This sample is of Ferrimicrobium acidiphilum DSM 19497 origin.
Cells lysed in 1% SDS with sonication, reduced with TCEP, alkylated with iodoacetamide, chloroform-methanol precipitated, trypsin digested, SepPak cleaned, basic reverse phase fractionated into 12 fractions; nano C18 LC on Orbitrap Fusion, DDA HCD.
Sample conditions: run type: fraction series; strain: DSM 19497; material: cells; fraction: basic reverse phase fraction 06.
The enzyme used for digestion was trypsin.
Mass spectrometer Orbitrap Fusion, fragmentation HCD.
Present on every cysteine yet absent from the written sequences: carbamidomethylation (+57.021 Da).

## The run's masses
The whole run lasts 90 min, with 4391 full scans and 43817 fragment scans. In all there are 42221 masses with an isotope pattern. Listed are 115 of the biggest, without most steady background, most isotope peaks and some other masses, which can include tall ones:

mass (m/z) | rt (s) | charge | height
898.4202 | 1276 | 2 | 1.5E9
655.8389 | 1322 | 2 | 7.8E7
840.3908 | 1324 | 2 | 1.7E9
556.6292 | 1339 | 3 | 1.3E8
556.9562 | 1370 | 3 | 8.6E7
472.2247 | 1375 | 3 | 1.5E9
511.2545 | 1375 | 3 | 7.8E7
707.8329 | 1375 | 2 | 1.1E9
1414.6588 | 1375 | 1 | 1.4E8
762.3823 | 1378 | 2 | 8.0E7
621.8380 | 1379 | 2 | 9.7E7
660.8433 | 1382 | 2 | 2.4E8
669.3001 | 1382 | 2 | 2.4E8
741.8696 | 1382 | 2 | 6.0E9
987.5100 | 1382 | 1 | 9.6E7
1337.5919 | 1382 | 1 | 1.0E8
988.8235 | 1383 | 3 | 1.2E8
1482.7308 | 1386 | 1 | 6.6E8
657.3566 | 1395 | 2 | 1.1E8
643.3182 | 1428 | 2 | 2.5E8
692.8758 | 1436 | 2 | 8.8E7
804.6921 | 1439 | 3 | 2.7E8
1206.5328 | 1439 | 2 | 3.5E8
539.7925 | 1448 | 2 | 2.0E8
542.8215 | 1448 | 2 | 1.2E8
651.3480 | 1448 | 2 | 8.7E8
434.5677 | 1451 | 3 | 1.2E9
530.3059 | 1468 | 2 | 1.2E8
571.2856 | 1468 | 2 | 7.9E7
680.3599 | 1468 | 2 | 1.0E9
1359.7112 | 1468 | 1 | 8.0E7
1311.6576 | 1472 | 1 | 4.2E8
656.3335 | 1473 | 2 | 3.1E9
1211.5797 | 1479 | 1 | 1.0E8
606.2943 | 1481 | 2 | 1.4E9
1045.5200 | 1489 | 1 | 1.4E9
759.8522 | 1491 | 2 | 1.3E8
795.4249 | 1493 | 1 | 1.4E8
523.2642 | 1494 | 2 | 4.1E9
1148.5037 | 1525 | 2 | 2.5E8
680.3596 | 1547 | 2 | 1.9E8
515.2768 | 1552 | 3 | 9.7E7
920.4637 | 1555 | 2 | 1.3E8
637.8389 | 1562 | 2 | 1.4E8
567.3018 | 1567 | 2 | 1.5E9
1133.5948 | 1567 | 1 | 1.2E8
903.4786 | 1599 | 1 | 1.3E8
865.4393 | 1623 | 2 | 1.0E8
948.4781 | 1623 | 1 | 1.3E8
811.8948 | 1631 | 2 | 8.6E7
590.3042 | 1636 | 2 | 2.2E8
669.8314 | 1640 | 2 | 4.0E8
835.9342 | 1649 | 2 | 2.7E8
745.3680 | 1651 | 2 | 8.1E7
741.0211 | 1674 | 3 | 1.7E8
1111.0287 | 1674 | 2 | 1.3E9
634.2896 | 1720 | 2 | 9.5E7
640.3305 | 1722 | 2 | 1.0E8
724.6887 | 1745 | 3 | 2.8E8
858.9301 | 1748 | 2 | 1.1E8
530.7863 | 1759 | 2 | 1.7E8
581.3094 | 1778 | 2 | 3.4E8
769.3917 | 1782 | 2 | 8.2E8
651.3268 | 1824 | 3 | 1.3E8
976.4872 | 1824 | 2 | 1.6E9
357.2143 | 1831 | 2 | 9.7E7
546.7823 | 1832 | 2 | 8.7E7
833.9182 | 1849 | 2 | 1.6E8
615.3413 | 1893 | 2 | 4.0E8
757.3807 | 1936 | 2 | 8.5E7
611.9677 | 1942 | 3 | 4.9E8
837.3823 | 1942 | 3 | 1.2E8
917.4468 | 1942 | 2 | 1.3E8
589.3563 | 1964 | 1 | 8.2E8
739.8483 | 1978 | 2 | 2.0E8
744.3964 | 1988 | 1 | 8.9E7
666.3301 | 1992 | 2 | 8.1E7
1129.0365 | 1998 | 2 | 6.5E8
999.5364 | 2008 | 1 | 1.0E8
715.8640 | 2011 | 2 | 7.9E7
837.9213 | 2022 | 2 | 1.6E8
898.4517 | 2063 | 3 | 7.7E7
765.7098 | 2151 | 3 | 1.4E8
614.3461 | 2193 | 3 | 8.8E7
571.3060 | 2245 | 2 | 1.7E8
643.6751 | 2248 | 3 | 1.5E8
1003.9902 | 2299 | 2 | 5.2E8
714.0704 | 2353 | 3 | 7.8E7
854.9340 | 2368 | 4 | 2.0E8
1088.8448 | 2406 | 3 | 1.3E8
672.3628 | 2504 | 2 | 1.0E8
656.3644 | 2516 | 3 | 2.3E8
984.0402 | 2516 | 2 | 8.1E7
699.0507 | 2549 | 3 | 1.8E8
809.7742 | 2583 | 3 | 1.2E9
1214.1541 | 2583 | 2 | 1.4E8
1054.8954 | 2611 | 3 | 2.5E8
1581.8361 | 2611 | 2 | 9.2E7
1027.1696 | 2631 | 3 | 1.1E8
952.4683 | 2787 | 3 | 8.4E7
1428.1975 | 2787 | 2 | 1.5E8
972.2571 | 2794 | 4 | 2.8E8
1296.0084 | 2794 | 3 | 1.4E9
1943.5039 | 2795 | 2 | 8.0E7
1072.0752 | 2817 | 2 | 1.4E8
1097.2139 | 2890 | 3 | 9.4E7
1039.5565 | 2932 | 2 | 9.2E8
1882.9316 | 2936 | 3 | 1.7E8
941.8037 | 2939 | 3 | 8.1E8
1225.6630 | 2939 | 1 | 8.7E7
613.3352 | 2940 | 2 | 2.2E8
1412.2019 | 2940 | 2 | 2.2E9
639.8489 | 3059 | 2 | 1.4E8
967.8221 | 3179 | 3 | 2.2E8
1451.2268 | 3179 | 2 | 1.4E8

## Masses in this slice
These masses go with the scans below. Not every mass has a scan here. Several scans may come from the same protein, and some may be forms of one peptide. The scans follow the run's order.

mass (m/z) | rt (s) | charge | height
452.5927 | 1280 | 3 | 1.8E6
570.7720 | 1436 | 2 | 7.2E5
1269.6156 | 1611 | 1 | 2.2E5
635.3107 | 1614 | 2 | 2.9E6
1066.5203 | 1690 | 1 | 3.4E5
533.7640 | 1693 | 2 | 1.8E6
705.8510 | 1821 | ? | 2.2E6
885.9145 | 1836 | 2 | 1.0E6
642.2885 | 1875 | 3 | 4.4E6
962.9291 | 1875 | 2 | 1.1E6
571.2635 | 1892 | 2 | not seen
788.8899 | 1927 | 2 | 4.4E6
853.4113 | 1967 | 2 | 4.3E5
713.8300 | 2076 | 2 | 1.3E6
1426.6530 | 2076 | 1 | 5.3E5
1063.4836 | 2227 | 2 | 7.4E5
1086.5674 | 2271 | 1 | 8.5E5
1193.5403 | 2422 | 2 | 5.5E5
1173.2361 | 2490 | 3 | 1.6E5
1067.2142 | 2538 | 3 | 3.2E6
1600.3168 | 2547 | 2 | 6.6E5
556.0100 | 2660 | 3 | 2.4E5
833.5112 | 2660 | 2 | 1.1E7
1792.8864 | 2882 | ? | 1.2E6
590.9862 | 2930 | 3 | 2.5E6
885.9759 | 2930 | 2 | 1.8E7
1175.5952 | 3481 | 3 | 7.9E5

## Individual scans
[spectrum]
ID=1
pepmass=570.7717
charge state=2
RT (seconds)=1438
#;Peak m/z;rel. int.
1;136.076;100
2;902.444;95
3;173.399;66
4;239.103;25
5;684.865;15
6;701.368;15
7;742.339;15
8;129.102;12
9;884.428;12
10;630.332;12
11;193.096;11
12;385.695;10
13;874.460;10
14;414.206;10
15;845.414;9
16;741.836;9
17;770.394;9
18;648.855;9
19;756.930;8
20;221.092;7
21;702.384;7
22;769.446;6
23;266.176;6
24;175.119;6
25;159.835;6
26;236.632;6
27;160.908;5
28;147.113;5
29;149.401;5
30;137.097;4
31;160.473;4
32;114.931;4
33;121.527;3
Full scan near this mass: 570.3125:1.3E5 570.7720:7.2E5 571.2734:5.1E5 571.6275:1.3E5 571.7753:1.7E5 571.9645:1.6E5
Annotated peaks: {"immonium Y": 136.076, "b10": 902.444, "y2": 239.103, "b7": 701.368, "b10-H2O": 884.428, "b6": 630.332, "b8-H2O^2": 385.695, "b9-H2O^2": 414.206, "b9": 845.414, "b8-H2O": 770.394, "y2-H2O": 221.092}
Candidate: KAIMDAASGGYG (probable, 85%)

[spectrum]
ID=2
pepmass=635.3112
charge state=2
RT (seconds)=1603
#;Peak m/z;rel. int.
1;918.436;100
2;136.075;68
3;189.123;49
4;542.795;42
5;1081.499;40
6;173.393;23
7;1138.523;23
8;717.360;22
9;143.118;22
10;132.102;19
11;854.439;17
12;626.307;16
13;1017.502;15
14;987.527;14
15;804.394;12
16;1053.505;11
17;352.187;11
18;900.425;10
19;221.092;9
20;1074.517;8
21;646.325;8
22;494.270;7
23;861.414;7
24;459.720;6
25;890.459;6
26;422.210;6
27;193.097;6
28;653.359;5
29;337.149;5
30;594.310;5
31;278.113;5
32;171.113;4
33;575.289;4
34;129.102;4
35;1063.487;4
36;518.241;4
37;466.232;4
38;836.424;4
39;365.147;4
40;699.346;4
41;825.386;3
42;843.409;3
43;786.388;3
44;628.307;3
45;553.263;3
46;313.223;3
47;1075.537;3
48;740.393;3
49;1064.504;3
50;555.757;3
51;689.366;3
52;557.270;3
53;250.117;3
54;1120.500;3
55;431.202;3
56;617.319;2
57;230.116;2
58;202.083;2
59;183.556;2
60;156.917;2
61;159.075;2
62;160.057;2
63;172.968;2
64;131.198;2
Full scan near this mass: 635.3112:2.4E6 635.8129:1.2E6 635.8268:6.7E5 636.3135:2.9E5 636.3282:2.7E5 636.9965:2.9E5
Annotated peaks: {"b10": 918.436, "immonium Y": 136.075, "y2": 189.123, "b11": 1081.499, "b12": 1138.523, "b7": 717.360, "y1": 132.102, "b10-CH4SO": 854.439, "prec-H2O^2": 626.307, "b11-CH4SO": 1017.502, "b8": 804.394, "a11": 1053.505, "y3": 352.187, "b10-H2O": 900.425, "int GY": 221.092, "b12-CH4SO": 1074.517, "b6": 646.325, "b9": 861.414, "b10^2": 459.720, "b9-H2O^2": 422.210, "int GY-CO": 193.097, "b7-CH4SO": 653.359, "int GGY": 278.113, "y2-H2O": 171.113, "b5": 575.289, "b11-H2O": 1063.487, "y5": 466.232, "int SGGY": 365.147, "b7-H2O": 699.346, "b9-H2O": 843.409, "b8-H2O": 786.388, "b6-H2O": 628.307, "y6": 553.263, "b3": 313.223, "b8-CH4SO": 740.393, "a7": 689.366, "b5-H2O": 557.270, "b12-H2O": 1120.500, "int AAS": 230.116, "int SGG": 202.083, "int AS": 159.075}
Candidate: KAIM[+15.9949]DAASGGYGL (confident, 99%)

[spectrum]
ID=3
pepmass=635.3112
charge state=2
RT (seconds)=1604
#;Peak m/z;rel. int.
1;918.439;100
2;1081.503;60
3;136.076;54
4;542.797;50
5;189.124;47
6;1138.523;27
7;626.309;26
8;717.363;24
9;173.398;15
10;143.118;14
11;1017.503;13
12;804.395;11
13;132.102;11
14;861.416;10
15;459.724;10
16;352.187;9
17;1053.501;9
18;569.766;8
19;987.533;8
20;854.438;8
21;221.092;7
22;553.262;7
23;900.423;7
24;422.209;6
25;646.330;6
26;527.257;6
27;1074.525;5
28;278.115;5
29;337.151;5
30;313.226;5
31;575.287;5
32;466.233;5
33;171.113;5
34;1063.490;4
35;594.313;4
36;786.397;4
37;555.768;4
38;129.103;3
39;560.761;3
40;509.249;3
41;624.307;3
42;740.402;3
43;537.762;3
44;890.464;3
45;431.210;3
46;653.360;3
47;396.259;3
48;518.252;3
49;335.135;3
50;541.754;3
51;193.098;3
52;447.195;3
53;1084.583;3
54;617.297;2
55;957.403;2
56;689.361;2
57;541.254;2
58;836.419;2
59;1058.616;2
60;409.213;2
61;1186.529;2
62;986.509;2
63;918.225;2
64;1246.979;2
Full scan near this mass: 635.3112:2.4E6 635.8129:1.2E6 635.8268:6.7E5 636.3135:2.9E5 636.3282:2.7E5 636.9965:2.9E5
The same precursor as scan 2 and at about the same time. The peaks in common include scan 2's b10^2, b11, b12, y1, y2, y3, y5 and y6.
Annotated peaks: {"b10": 918.439, "b11": 1081.503, "immonium Y": 136.076, "y2": 189.124, "b12": 1138.523, "prec-H2O^2": 626.309, "b7": 717.363, "b11-CH4SO": 1017.503, "b8": 804.395, "y1": 132.102, "b9": 861.416, "b10^2": 459.724, "y3": 352.187, "a11": 1053.501, "b12^2": 569.766, "b10-CH4SO": 854.438, "int GY": 221.092, "y6": 553.262, "b10-H2O": 900.423, "b9-H2O^2": 422.209, "b6": 646.330, "b12-CH4SO": 1074.525, "int GGY": 278.115, "b3": 313.226, "b5": 575.287, "y5": 466.233, "y2-H2O": 171.113, "b11-H2O": 1063.490, "b12-H2O^2": 560.761, "y7": 624.307, "b9^2": 431.210, "b7-CH4SO": 653.360, "b4-CH4SO": 396.259, "int GGYG": 335.135, "b11^2+i": 541.754, "int GY-CO": 193.098, "int AIM[+15.9949]D": 447.195, "y10": 957.403, "b11^2": 541.254, "y4": 409.213}
Candidate: KAIM[+15.9949]DAASGGYGL (confident, 99%)

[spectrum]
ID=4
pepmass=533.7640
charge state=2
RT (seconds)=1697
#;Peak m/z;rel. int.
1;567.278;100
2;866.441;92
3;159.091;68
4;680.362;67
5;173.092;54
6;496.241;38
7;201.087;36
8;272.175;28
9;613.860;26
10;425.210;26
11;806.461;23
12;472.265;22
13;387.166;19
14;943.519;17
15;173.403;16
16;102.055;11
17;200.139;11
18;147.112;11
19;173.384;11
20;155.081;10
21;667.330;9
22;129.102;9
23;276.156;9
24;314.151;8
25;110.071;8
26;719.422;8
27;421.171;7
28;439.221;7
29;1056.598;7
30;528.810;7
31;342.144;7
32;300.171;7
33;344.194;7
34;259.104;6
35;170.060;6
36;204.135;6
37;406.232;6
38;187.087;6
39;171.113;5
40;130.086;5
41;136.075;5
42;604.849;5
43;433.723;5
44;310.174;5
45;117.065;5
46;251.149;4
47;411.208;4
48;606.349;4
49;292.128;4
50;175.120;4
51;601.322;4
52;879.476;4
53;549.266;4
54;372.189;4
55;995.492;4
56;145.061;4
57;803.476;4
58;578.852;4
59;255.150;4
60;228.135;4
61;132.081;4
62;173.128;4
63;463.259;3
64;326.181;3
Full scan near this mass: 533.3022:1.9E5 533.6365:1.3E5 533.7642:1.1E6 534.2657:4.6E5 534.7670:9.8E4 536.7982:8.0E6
Annotated peaks: {"y5": 567.278, "y7": 866.441, "immonium W": 159.091, "y6": 680.362, "a2": 173.092, "y4": 496.241, "b2": 201.087, "int WI-CO": 272.175, "y7-NH3^2": 425.210, "b3": 387.166, "y1": 147.112, "y1-H2O": 129.102, "y2": 276.156, "int AGYQ[+0.9840]": 421.171, "y3": 439.221, "int WI": 300.171, "y1-NH3": 130.086, "immonium Y": 136.075, "y7^2": 433.723, "int AGY": 292.128, "y8": 995.492}
Candidate: AQ[+0.9840]WIAGYQ[+0.9840]K (confident, 99%)

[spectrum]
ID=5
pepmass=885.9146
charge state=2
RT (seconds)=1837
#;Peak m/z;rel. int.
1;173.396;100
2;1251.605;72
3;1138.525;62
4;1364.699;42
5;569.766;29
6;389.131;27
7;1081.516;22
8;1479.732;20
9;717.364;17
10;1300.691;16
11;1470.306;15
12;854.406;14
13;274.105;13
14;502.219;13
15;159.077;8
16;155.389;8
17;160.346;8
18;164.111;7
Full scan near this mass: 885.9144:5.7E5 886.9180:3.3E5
Relative to scan 2, the neutral mass is about 501.21 Da heavier. Recurring here: scan 2's b7, b11 and b12.
Annotated peaks: {"b13": 1251.605, "b12": 1138.525, "b14": 1364.699, "b12^2": 569.766, "y4-H2O": 389.131, "b11": 1081.516, "b15": 1479.732, "b7": 717.364, "b14-CH4SO": 1300.691, "y3-H2O": 274.105, "y5-H2O": 502.219, "int AS": 159.077}
Candidate: KAIM[+15.9949]DAASGGYGLIDGTD (probable, 90%)

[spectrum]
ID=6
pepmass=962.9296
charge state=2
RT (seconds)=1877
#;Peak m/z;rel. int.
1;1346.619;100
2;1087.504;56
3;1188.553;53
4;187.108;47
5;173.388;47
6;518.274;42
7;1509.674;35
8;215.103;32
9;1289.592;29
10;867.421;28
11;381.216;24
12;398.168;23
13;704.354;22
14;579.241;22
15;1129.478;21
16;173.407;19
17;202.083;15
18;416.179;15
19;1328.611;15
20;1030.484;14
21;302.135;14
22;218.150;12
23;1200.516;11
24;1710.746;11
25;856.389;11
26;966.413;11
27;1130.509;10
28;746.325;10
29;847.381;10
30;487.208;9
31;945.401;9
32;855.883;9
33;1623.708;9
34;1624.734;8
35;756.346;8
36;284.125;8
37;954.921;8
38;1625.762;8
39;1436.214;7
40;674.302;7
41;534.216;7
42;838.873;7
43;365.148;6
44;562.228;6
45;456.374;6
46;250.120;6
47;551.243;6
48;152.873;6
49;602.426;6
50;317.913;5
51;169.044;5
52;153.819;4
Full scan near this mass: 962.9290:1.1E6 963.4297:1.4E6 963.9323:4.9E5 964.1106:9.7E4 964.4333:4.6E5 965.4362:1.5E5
Annotated peaks: {"y11": 1346.619, "y8": 1087.504, "y9": 1188.553, "a2": 187.108, "y4": 518.274, "y12": 1509.674, "b2": 215.103, "y10": 1289.592, "y6": 867.421, "y3": 381.216, "b4-H2O": 398.168, "y5": 704.354, "b5": 579.241, "int SN": 202.083, "b4": 416.179, "y11-H2O": 1328.611, "y7": 1030.484, "b3": 302.135, "y2": 218.150, "y14": 1710.746, "y14^2+i": 856.389, "y14-NH3^2": 847.381, "int YWH": 487.208, "y14^2": 855.883, "y13": 1623.708, "b3-H2O": 284.125, "int SNY": 365.148, "a5": 551.243}
Candidate: DVSNYGTTGYYWHYAK (confident, 99%)

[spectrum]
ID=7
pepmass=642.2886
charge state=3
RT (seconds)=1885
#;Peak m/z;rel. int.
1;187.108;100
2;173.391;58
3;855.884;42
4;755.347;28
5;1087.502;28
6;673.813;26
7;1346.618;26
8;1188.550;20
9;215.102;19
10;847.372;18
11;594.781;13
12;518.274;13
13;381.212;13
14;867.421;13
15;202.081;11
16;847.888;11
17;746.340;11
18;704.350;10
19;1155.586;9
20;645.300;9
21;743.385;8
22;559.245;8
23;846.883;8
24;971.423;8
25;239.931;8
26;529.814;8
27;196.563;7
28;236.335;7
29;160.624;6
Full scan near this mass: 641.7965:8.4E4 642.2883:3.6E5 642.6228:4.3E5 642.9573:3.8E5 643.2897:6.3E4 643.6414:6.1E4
The same neutral mass as scan 6, at another charge and at about the same time. Recurring here: scan 6's y3, y4, y5, y6, y8, y9, y11 and y14^2.
Annotated peaks: {"a2": 187.108, "y14^2": 855.884, "y12^2": 755.347, "y8": 1087.502, "y11^2": 673.813, "y11": 1346.618, "y9": 1188.550, "b2": 215.102, "y14-NH3^2": 847.372, "y9^2": 594.781, "y4": 518.274, "y3": 381.212, "y6": 867.421, "int SN": 202.081, "y12-H2O^2": 746.340, "y5": 704.350, "y10^2": 645.300, "y14-H2O^2": 846.883}
Candidate: DVSNYGTTGYYWHYAK (confident, 99%)

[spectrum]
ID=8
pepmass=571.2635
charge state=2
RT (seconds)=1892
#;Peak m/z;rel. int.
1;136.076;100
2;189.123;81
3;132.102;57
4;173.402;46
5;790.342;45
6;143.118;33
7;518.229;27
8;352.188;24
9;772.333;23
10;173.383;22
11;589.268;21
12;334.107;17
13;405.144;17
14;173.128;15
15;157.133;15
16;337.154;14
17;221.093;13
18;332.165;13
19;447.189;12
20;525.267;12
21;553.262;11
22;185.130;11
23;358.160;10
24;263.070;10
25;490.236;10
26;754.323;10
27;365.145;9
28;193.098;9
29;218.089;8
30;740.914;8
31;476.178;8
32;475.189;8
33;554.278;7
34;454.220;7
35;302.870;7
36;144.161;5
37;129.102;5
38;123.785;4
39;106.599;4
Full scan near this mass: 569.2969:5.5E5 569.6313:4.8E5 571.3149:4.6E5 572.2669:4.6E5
Against scan 2, the neutral mass is about 128.10 Da lighter. The peaks in common include that scan's y1, y2, y3 and y6. Shifted by that mass: that scan's b3 to 185.130 (b2 here), b5 to 447.189 (b4 here), b6 to 518.229 (b5 here), b7 to 589.268 (b6 here), b10 to 790.342 (b9 here).
Annotated peaks: {"immonium Y": 136.076, "y2": 189.123, "y1": 132.102, "b9": 790.342, "b5": 518.229, "y3": 352.188, "b9-H2O": 772.333, "b6": 589.268, "int M[+15.9949]DA": 334.107, "int M[+15.9949]DAA": 405.144, "a2": 157.133, "int GY": 221.093, "b3": 332.165, "b4": 447.189, "b6-CH4SO": 525.267, "y6": 553.262, "b2": 185.130, "int M[+15.9949]D": 263.070, "a5": 490.236, "int SGGY": 365.145, "int GY-CO": 193.098}
Candidate: AIM[+15.9949]DAASGGYGL (confident, 99%)

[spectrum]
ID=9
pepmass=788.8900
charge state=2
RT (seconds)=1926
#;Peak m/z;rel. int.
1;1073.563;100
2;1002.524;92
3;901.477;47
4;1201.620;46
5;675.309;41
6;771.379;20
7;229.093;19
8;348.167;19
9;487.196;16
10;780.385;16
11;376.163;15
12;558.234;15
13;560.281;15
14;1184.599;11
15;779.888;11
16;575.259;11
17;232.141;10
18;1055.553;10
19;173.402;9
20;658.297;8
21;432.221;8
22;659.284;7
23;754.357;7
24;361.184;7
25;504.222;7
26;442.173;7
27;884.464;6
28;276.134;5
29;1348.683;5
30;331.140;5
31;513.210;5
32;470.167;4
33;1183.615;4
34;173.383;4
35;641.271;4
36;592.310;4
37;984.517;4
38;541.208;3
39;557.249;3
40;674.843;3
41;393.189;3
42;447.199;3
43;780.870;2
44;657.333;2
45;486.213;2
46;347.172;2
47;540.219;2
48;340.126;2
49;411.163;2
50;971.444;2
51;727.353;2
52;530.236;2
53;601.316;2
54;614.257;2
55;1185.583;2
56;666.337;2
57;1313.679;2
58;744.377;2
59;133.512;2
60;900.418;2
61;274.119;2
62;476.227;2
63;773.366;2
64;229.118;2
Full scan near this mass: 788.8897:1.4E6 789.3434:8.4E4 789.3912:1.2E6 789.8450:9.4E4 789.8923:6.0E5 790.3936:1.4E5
Annotated peaks: {"y10": 1073.563, "y9": 1002.524, "y8": 901.477, "y11": 1201.620, "y6": 675.309, "b8-H2O": 771.379, "b3": 229.093, "a4": 348.167, "b5-NH3": 487.196, "prec-NH3^2": 780.385, "b4": 376.163, "b6-NH3": 558.234, "y5": 560.281, "y11-NH3": 1184.599, "prec-H2O^2": 779.888, "b6": 575.259, "y2": 232.141, "y10-H2O": 1055.553, "b7-H2O": 658.297, "y4": 432.221, "b7-NH3": 659.284, "y3": 361.184, "b5": 504.222, "b9-H2O": 884.464, "int FQ": 276.134, "y12": 1348.683, "y11-H2O": 1183.615, "y11-H2O^2": 592.310, "y9-H2O": 984.517, "b6-H2O": 557.249, "y12^2": 674.843, "int GNFQ": 447.199, "b5-H2O": 486.213, "int FQA": 347.172, "y11^2": 601.316, "y12-NH3^2": 666.337, "a5": 476.227, "int ID": 229.118}
Candidate: GGNFQATIIDQAEGR (confident, 99%)

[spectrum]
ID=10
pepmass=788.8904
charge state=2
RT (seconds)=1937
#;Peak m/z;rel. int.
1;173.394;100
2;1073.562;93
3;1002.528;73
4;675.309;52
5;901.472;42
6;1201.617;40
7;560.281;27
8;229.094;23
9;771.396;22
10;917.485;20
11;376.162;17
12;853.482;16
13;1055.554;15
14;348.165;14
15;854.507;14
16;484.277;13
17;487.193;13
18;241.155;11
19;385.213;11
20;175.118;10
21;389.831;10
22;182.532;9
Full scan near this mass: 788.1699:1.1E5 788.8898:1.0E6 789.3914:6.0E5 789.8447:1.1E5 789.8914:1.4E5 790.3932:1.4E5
Same precursor as scan 9 and at about the same time. The peaks in common include scan 9's b3, b4, y5, y6, y8, y9, y10 and y11.
Annotated peaks: {"y10": 1073.562, "y9": 1002.528, "y6": 675.309, "y8": 901.472, "y11": 1201.617, "y5": 560.281, "b3": 229.094, "b4": 376.162, "y10-H2O": 1055.554, "a4": 348.165, "b5-NH3": 487.193, "y1": 175.118}
Candidate: GGNFQATIIDQAEGR (confident, 99%)

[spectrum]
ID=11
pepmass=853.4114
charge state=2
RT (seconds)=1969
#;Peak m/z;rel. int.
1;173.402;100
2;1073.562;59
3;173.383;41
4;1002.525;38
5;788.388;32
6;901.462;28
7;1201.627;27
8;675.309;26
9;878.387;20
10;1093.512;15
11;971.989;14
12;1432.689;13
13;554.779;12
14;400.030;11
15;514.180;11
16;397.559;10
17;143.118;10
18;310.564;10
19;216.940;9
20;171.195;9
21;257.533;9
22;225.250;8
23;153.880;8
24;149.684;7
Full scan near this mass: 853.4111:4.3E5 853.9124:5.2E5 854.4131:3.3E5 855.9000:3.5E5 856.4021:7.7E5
Against scan 10, the neutral mass is about 129.04 Da heavier. Shared peaks include that scan's y6, y8, y9, y10 and y11.
Annotated peaks: {"y10": 1073.562, "y9": 1002.525, "y7": 788.388, "y8": 901.462, "y11": 1201.627, "y6": 675.309}
Candidate: EGGNFQATIIDQAEGR (probable, 90%)

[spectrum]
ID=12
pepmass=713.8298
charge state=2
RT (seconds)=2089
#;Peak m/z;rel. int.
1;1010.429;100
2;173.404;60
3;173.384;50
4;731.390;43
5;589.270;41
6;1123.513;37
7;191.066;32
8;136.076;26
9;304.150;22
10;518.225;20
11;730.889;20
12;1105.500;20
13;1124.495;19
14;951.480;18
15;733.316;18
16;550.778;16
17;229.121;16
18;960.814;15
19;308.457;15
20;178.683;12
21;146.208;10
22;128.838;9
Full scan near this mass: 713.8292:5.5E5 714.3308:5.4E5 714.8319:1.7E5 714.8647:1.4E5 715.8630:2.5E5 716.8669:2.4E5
Annotated peaks: {"b11": 1010.429, "b6": 589.270, "b12": 1123.513, "y2": 191.066, "immonium Y": 136.076, "y3": 304.150, "b5": 518.225, "b12-H2O": 1105.500, "b8": 733.316}
Candidate: AIM[+15.9949]DAASGGYGLIDG (probable, 90%)

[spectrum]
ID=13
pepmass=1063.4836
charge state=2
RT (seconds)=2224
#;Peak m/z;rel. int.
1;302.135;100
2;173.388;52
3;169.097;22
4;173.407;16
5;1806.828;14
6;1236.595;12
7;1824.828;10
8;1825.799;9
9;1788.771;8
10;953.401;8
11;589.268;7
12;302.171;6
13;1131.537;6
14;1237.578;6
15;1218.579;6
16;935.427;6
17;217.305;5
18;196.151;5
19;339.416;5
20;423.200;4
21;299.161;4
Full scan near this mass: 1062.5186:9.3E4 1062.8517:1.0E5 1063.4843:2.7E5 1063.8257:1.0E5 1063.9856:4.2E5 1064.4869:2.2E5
Annotated peaks: {"y3": 302.135, "int PA": 169.097, "b19-H2O": 1806.828, "b13": 1236.595, "b19": 1824.828, "b10": 953.401, "b6": 589.268, "b13-H2O": 1218.579}
Candidate: AIM[+15.9949]DAASGGYGLIDGTDTVPAD (possible, 60%)

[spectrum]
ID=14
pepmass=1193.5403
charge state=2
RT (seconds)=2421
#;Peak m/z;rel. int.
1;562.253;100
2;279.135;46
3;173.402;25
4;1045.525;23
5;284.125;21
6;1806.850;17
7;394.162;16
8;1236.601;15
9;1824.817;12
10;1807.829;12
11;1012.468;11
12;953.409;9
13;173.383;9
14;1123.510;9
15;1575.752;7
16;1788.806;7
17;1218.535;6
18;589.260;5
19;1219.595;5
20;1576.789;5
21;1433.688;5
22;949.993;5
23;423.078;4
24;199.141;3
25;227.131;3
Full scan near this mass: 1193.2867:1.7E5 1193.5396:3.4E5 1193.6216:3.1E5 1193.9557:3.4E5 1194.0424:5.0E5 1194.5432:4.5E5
Annotated peaks: {"y5": 562.253, "y2": 279.135, "int PAD": 284.125, "b19-H2O": 1806.850, "y3": 394.162, "b13": 1236.601, "b19": 1824.817, "b10": 953.409, "b12": 1123.510, "b6": 589.260, "y14": 1433.688}
Candidate: AIM[+15.9949]DAASGGYGLIDGTDTVPADPY (probable, 90%)

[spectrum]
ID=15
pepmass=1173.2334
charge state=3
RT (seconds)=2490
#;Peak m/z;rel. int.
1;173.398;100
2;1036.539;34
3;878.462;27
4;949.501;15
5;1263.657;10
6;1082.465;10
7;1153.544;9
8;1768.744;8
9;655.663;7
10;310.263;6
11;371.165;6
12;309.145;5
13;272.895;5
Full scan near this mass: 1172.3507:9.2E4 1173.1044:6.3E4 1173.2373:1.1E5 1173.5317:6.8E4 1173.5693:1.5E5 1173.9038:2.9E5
Annotated peaks: {"y10": 1036.539, "y8": 878.462, "y9": 949.501, "y12": 1263.657, "b11": 1153.544}
Candidate: YFSNANSLNAALQSGQVNM[+15.9949]IDNLSAPSDATLFK (possible, 60%)

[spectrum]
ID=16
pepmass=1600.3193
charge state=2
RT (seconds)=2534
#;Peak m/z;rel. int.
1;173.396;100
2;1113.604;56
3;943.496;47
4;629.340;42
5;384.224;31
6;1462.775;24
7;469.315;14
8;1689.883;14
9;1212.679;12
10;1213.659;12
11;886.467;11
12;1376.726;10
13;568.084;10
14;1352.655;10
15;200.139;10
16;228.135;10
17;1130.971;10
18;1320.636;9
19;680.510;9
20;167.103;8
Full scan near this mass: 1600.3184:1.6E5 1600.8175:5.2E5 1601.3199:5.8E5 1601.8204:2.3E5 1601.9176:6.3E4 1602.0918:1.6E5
Annotated peaks: {"y12": 1113.604, "y10": 943.496, "y6": 629.340, "b4": 384.224, "y15": 1462.775, "y17": 1689.883, "y13": 1212.679, "y9": 886.467, "a2": 200.139, "b2": 228.135}
Candidate: NIVGIPTTAYTESYNLSYVGIGGSIPASAQR (probable, 90%)

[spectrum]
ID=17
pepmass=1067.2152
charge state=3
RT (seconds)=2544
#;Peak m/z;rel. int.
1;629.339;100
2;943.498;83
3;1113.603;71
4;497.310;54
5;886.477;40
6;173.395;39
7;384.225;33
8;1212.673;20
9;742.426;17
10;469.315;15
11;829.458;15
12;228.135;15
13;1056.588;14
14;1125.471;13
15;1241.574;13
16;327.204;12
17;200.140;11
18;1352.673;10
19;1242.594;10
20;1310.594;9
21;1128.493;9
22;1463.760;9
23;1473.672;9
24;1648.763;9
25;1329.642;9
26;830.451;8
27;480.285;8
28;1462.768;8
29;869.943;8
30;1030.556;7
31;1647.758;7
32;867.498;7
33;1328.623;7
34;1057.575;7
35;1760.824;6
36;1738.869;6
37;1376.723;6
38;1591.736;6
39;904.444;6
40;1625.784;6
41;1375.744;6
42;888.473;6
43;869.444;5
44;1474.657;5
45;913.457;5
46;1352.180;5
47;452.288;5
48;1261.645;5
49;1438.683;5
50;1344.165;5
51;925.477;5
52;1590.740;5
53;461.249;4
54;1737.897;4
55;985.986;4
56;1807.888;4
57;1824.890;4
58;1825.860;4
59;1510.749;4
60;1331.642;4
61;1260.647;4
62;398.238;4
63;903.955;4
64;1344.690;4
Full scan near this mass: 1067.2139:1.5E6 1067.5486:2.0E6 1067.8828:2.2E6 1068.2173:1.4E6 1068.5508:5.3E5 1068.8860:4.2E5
Same neutral mass as scan 16, at another charge and at about the same time. The peaks in common include that scan's b2, b4, y6, y9, y10, y12, y13 and y15.
Annotated peaks: {"y6": 629.339, "y10": 943.498, "y12": 1113.603, "b5": 497.310, "y9": 886.477, "b4": 384.225, "y13": 1212.673, "y7": 742.426, "a5": 469.315, "y8": 829.458, "b2": 228.135, "y11": 1056.588, "b3": 327.204, "a2": 200.140, "y26^2+i": 1352.673, "y15+i": 1463.760, "b5-NH3": 480.285, "y15": 1462.768, "b10": 1030.556, "b9": 867.498, "y14": 1375.744, "y9-NH3": 869.444, "y26^2": 1352.180, "b12+i": 1261.645, "y4": 461.249, "b17-NH3": 1807.888, "b17": 1824.890, "b14": 1510.749, "b12": 1260.647}
Candidate: NIVGIPTTAYTESYNLSYVGIGGSIPASAQR (confident, 99%)

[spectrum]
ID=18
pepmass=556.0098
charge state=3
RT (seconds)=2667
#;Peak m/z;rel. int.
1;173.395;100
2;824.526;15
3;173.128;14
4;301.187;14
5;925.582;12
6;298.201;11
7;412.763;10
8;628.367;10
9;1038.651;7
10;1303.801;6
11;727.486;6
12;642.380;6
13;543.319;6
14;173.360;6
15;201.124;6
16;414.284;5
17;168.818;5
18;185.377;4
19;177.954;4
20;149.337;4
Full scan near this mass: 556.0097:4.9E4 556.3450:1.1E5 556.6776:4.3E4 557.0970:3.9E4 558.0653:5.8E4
Annotated peaks: {"y8": 824.526, "a2": 173.128, "y3": 301.187, "y9": 925.582, "y8^2": 412.763, "b6": 628.367, "y10": 1038.651, "b2": 201.124}
Candidate: SLVTNIITPLVTIPGK (probable, 90%)

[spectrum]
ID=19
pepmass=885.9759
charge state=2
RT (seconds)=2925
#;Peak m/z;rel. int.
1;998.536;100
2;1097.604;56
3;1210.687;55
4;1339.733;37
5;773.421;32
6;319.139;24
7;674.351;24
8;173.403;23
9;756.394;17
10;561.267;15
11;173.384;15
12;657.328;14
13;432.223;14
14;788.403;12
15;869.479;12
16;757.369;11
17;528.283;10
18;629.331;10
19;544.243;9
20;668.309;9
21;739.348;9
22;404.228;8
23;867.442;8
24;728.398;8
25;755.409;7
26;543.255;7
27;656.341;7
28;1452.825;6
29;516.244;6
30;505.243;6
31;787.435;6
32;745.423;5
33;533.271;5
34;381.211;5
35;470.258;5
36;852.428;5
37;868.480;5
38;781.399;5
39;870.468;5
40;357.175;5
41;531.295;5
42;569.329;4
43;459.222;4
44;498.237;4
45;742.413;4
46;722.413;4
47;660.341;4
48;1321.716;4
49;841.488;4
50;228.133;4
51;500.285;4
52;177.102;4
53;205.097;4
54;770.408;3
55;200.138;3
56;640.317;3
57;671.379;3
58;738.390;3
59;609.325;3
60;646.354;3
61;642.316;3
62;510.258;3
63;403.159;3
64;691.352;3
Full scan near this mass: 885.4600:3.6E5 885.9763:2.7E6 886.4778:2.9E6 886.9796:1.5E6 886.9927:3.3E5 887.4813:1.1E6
Annotated peaks: {"y8": 998.536, "y9": 1097.604, "y10": 1210.687, "y11": 1339.733, "b7": 773.421, "b3": 319.139, "b6": 674.351, "b7-NH3": 756.394, "b5": 561.267, "b6-NH3": 657.328, "b4": 432.223, "y6": 788.403, "b8-NH3": 869.479, "y4": 528.283, "b5-NH3": 544.243, "int PPYFY": 668.309, "int PPYFYA": 739.348, "a4": 404.228, "b7-H2O": 755.409, "b5-H2O": 543.255, "b6-H2O": 656.341, "y12": 1452.825, "int PPYF": 505.243, "a7": 745.423, "a5": 533.271, "y3": 381.211, "int NLQ[+0.9840]L": 470.258, "int NLQ[+0.9840]": 357.175, "int NL": 228.133, "a2": 177.102, "b2": 205.097, "y2-H2O": 200.138, "a6": 646.354, "y5": 691.352}
Candidate: GFNLQ[+0.9840]LVLPPYFYAK (confident, 99%)

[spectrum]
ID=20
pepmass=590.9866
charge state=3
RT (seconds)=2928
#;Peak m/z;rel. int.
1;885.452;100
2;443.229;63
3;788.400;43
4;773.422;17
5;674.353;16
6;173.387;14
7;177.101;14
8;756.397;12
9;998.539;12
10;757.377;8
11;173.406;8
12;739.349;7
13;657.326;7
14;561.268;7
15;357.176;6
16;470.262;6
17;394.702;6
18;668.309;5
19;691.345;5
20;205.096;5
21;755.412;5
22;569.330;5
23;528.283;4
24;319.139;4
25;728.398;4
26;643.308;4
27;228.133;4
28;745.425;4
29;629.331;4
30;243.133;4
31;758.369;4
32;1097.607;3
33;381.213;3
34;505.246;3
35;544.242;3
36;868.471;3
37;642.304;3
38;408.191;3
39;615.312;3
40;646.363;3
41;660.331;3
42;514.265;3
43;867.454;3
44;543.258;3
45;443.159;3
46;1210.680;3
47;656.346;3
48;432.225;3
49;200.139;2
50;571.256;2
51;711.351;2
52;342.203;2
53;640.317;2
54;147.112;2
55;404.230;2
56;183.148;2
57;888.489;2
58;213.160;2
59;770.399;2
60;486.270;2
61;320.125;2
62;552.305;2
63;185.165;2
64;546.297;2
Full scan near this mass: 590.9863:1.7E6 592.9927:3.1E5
Same neutral mass as scan 19, in a different charge state and at about the same time. Shared peaks include scan 19's b7, y3, y4, y5, y6, y8, y9 and y10.
Annotated peaks: {"y7": 885.452, "y7^2": 443.229, "y6": 788.400, "b7": 773.422, "b6": 674.353, "a2": 177.101, "b7-NH3": 756.397, "y8": 998.539, "int PPYFYA": 739.349, "b6-NH3": 657.326, "b5": 561.268, "int NLQ[+0.9840]": 357.176, "int NLQ[+0.9840]L": 470.262, "y6^2": 394.702, "int PPYFY": 668.309, "y5": 691.345, "b2": 205.096, "b7-H2O": 755.412, "y4": 528.283, "b3": 319.139, "int NL": 228.133, "a7": 745.425, "int LQ[+0.9840]": 243.133, "y9": 1097.607, "y3": 381.213, "int PPYF": 505.246, "b5-NH3": 544.242, "int PYF": 408.191, "b5-H2O": 543.258, "y10": 1210.680, "b6-H2O": 656.346, "b4": 432.225, "y2-H2O": 200.139, "int PYFY": 571.256, "int Q[+0.9840]LV": 342.203, "y1": 147.112, "a4": 404.230, "int LV": 213.160, "int LV-CO": 185.165}
Candidate: GFNLQ[+0.9840]LVLPPYFYAK (probable, 90%) / GFN[+0.9840]LQLVLPPYFYAK (unlikely, 10%)
Positional isomers that this scan does not fully resolve.

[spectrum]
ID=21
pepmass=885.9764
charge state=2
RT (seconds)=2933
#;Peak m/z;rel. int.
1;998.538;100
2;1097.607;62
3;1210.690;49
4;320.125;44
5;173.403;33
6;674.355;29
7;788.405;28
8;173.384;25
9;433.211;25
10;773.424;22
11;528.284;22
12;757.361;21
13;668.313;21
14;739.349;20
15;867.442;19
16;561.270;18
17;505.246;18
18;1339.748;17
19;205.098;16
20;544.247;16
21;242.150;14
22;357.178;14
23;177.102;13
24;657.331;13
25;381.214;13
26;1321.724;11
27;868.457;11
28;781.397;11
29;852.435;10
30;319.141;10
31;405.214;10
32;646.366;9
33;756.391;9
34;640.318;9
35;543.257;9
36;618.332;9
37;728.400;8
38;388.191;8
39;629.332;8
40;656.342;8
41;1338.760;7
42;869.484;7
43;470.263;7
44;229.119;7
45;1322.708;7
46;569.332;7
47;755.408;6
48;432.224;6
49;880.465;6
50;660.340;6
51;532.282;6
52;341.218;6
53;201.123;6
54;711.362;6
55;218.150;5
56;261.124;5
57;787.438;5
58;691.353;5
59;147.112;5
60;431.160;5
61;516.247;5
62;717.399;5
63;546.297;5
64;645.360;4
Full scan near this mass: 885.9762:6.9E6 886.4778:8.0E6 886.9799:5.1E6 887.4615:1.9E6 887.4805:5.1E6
The same neutral mass as scan 20, in a different charge state and at about the same time. A modification may sit on another residue here, which would move the fragments between the two sites. Recurring here: that scan's y1, y3, y4, y5, y6, y8, y9 and y10.
Annotated peaks: {"y8": 998.538, "y9": 1097.607, "y10": 1210.690, "b3": 320.125, "b6": 674.355, "y6": 788.405, "b4": 433.211, "b7": 773.424, "y4": 528.284, "int PPYFY": 668.313, "int PPYFYA": 739.349, "b5": 561.270, "int PPYF": 505.246, "b2": 205.098, "b5-NH3": 544.247, "int LQ": 242.150, "int N[+0.9840]LQ": 357.178, "a2": 177.102, "b6-NH3": 657.331, "y3": 381.214, "y11-NH3": 1321.724, "a4": 405.214, "b7-NH3": 756.391, "b5-H2O": 543.257, "b6-H2O": 656.342, "y11": 1338.760, "b8-NH3": 869.484, "int N[+0.9840]LQL": 470.263, "int N[+0.9840]L": 229.119, "b7-H2O": 755.408, "int QLV": 341.218, "y2-NH3": 201.123, "y2": 218.150, "int PY": 261.124, "y5": 691.353, "y1": 147.112}
Candidate: GFN[+0.9840]LQLVLPPYFYAK (probable, 95%)

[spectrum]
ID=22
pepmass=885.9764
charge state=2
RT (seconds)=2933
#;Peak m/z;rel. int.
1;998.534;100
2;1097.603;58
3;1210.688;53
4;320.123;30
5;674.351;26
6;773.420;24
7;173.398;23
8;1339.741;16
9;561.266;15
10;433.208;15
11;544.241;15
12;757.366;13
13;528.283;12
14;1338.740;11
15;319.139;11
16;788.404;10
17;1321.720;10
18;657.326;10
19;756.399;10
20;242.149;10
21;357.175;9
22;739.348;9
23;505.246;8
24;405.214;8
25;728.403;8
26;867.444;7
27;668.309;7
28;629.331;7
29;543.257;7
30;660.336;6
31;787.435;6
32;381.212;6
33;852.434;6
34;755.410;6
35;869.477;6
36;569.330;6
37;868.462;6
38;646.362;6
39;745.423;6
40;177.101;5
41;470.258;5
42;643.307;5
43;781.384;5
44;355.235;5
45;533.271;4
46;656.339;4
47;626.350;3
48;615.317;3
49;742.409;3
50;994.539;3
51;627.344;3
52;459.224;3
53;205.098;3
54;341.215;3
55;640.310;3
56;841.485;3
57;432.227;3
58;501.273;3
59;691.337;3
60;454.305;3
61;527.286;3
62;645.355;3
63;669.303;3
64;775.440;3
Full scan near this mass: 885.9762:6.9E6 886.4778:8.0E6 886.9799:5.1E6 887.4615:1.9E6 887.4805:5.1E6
Same precursor as scan 21 and at about the same time. The peaks in common include that scan's y3, y4, y5, y6, y8, y9, y10 and y11.
Annotated peaks: {"y8": 998.534, "y9": 1097.603, "y10": 1210.688, "b3": 320.123, "b6": 674.351, "b7": 773.420, "y11+i": 1339.741, "b5": 561.266, "b4": 433.208, "b5-NH3": 544.241, "y4": 528.283, "y11": 1338.740, "y6": 788.404, "y11-NH3": 1321.720, "b6-NH3": 657.326, "b7-NH3": 756.399, "int LQ": 242.149, "int N[+0.9840]LQ": 357.175, "int PPYFYA": 739.348, "int PPYF": 505.246, "a4": 405.214, "int PPYFY": 668.309, "b5-H2O": 543.257, "y3": 381.212, "b7-H2O": 755.410, "b8-NH3": 869.477, "a7": 745.423, "a2": 177.101, "int N[+0.9840]LQL": 470.258, "int LQL": 355.235, "a5": 533.271, "b6-H2O": 656.339, "b2": 205.098, "int QLV": 341.215, "y5": 691.337, "int LQLV": 454.305}
Candidate: GFN[+0.9840]LQLVLPPYFYAK (confident, 98%)

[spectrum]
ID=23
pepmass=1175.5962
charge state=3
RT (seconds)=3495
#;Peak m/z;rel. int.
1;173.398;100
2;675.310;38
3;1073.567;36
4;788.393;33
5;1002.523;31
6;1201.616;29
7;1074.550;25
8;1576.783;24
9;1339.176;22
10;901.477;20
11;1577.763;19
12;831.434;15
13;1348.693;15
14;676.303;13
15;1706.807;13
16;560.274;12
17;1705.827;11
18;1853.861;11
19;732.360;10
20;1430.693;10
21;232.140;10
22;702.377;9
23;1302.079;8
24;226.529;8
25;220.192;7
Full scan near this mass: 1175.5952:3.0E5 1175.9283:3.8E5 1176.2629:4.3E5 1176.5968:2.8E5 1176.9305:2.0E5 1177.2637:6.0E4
Compared with scan 11, the neutral mass is about 1818.96 Da heavier. Recurring here: that scan's y6, y7, y8, y9, y10 and y11.
Annotated peaks: {"y6": 675.310, "y10": 1073.567, "y7": 788.393, "y9": 1002.523, "y11": 1201.616, "y15": 1576.783, "y8": 901.477, "b8-H2O": 831.434, "y12": 1348.693, "y5": 560.274, "y16": 1705.827, "y2": 232.140, "b7": 702.377}
Candidate: VSVSTIDFPLWISQVFEGGNFQATIIDQAEGR (probable, 90%)

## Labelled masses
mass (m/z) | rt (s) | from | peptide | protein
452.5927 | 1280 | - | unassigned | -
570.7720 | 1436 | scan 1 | KAIMDAASGGYG | hbpA
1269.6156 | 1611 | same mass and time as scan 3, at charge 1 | KAIM[+15.9949]DAASGGYGL | hbpA
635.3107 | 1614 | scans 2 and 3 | KAIM[+15.9949]DAASGGYGL | hbpA
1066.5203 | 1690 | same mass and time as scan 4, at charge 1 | AQ[+0.9840]WIAGYQ[+0.9840]K | hbpA
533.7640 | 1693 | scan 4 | AQ[+0.9840]WIAGYQ[+0.9840]K | hbpA
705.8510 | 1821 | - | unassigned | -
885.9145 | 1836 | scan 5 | KAIM[+15.9949]DAASGGYGLIDGTD | hbpA
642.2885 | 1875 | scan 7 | DVSNYGTTGYYWHYAK | hbpA
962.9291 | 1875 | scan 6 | DVSNYGTTGYYWHYAK | hbpA
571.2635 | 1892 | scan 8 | AIM[+15.9949]DAASGGYGL | hbpA
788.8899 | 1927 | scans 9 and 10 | GGNFQATIIDQAEGR | hbpA
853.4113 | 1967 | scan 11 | EGGNFQATIIDQAEGR | hbpA
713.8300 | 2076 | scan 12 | AIM[+15.9949]DAASGGYGLIDG | hbpA
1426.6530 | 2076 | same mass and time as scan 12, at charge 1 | AIM[+15.9949]DAASGGYGLIDG | hbpA
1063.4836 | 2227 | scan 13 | AIM[+15.9949]DAASGGYGLIDGTDTVPAD (uncertain) | hbpA, if the peptide is right
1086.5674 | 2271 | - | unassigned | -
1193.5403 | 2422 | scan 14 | AIM[+15.9949]DAASGGYGLIDGTDTVPADPY | hbpA
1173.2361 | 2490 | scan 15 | YFSNANSLNAALQSGQVNM[+15.9949]IDNLSAPSDATLFK (uncertain) | hbpA, if the peptide is right
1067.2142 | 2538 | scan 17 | NIVGIPTTAYTESYNLSYVGIGGSIPASAQR | hbpA
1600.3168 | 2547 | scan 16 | NIVGIPTTAYTESYNLSYVGIGGSIPASAQR | hbpA
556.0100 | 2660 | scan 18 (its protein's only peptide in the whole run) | SLVTNIITPLVTIPGK | mscL (rests on one peptide)
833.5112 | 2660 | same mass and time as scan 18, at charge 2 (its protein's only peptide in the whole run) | SLVTNIITPLVTIPGK | mscL (rests on one peptide)
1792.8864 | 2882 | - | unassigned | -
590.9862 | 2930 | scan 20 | GFNLQ[+0.9840]LVLPPYFYAK (site uncertain) | hbpA
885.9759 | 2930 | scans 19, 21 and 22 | GFNLQ[+0.9840]LVLPPYFYAK | hbpA
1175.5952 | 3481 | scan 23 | VSVSTIDFPLWISQVFEGGNFQATIIDQAEGR | hbpA

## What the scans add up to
- Scans 1, 2, 3, 4, 5, 6, 7, 8, 9, 10, 11, 12, 14, 16, 17, 19, 20, 21, 22 and 23: 13 peptides of Heme-binding protein A (hbpA, A0A0D8FTQ9). These scans cover residues 309-333, 360-374, 391-438, 456-464 and 490-520 of its 525 residues. Scans 13 and 15 may belong here too.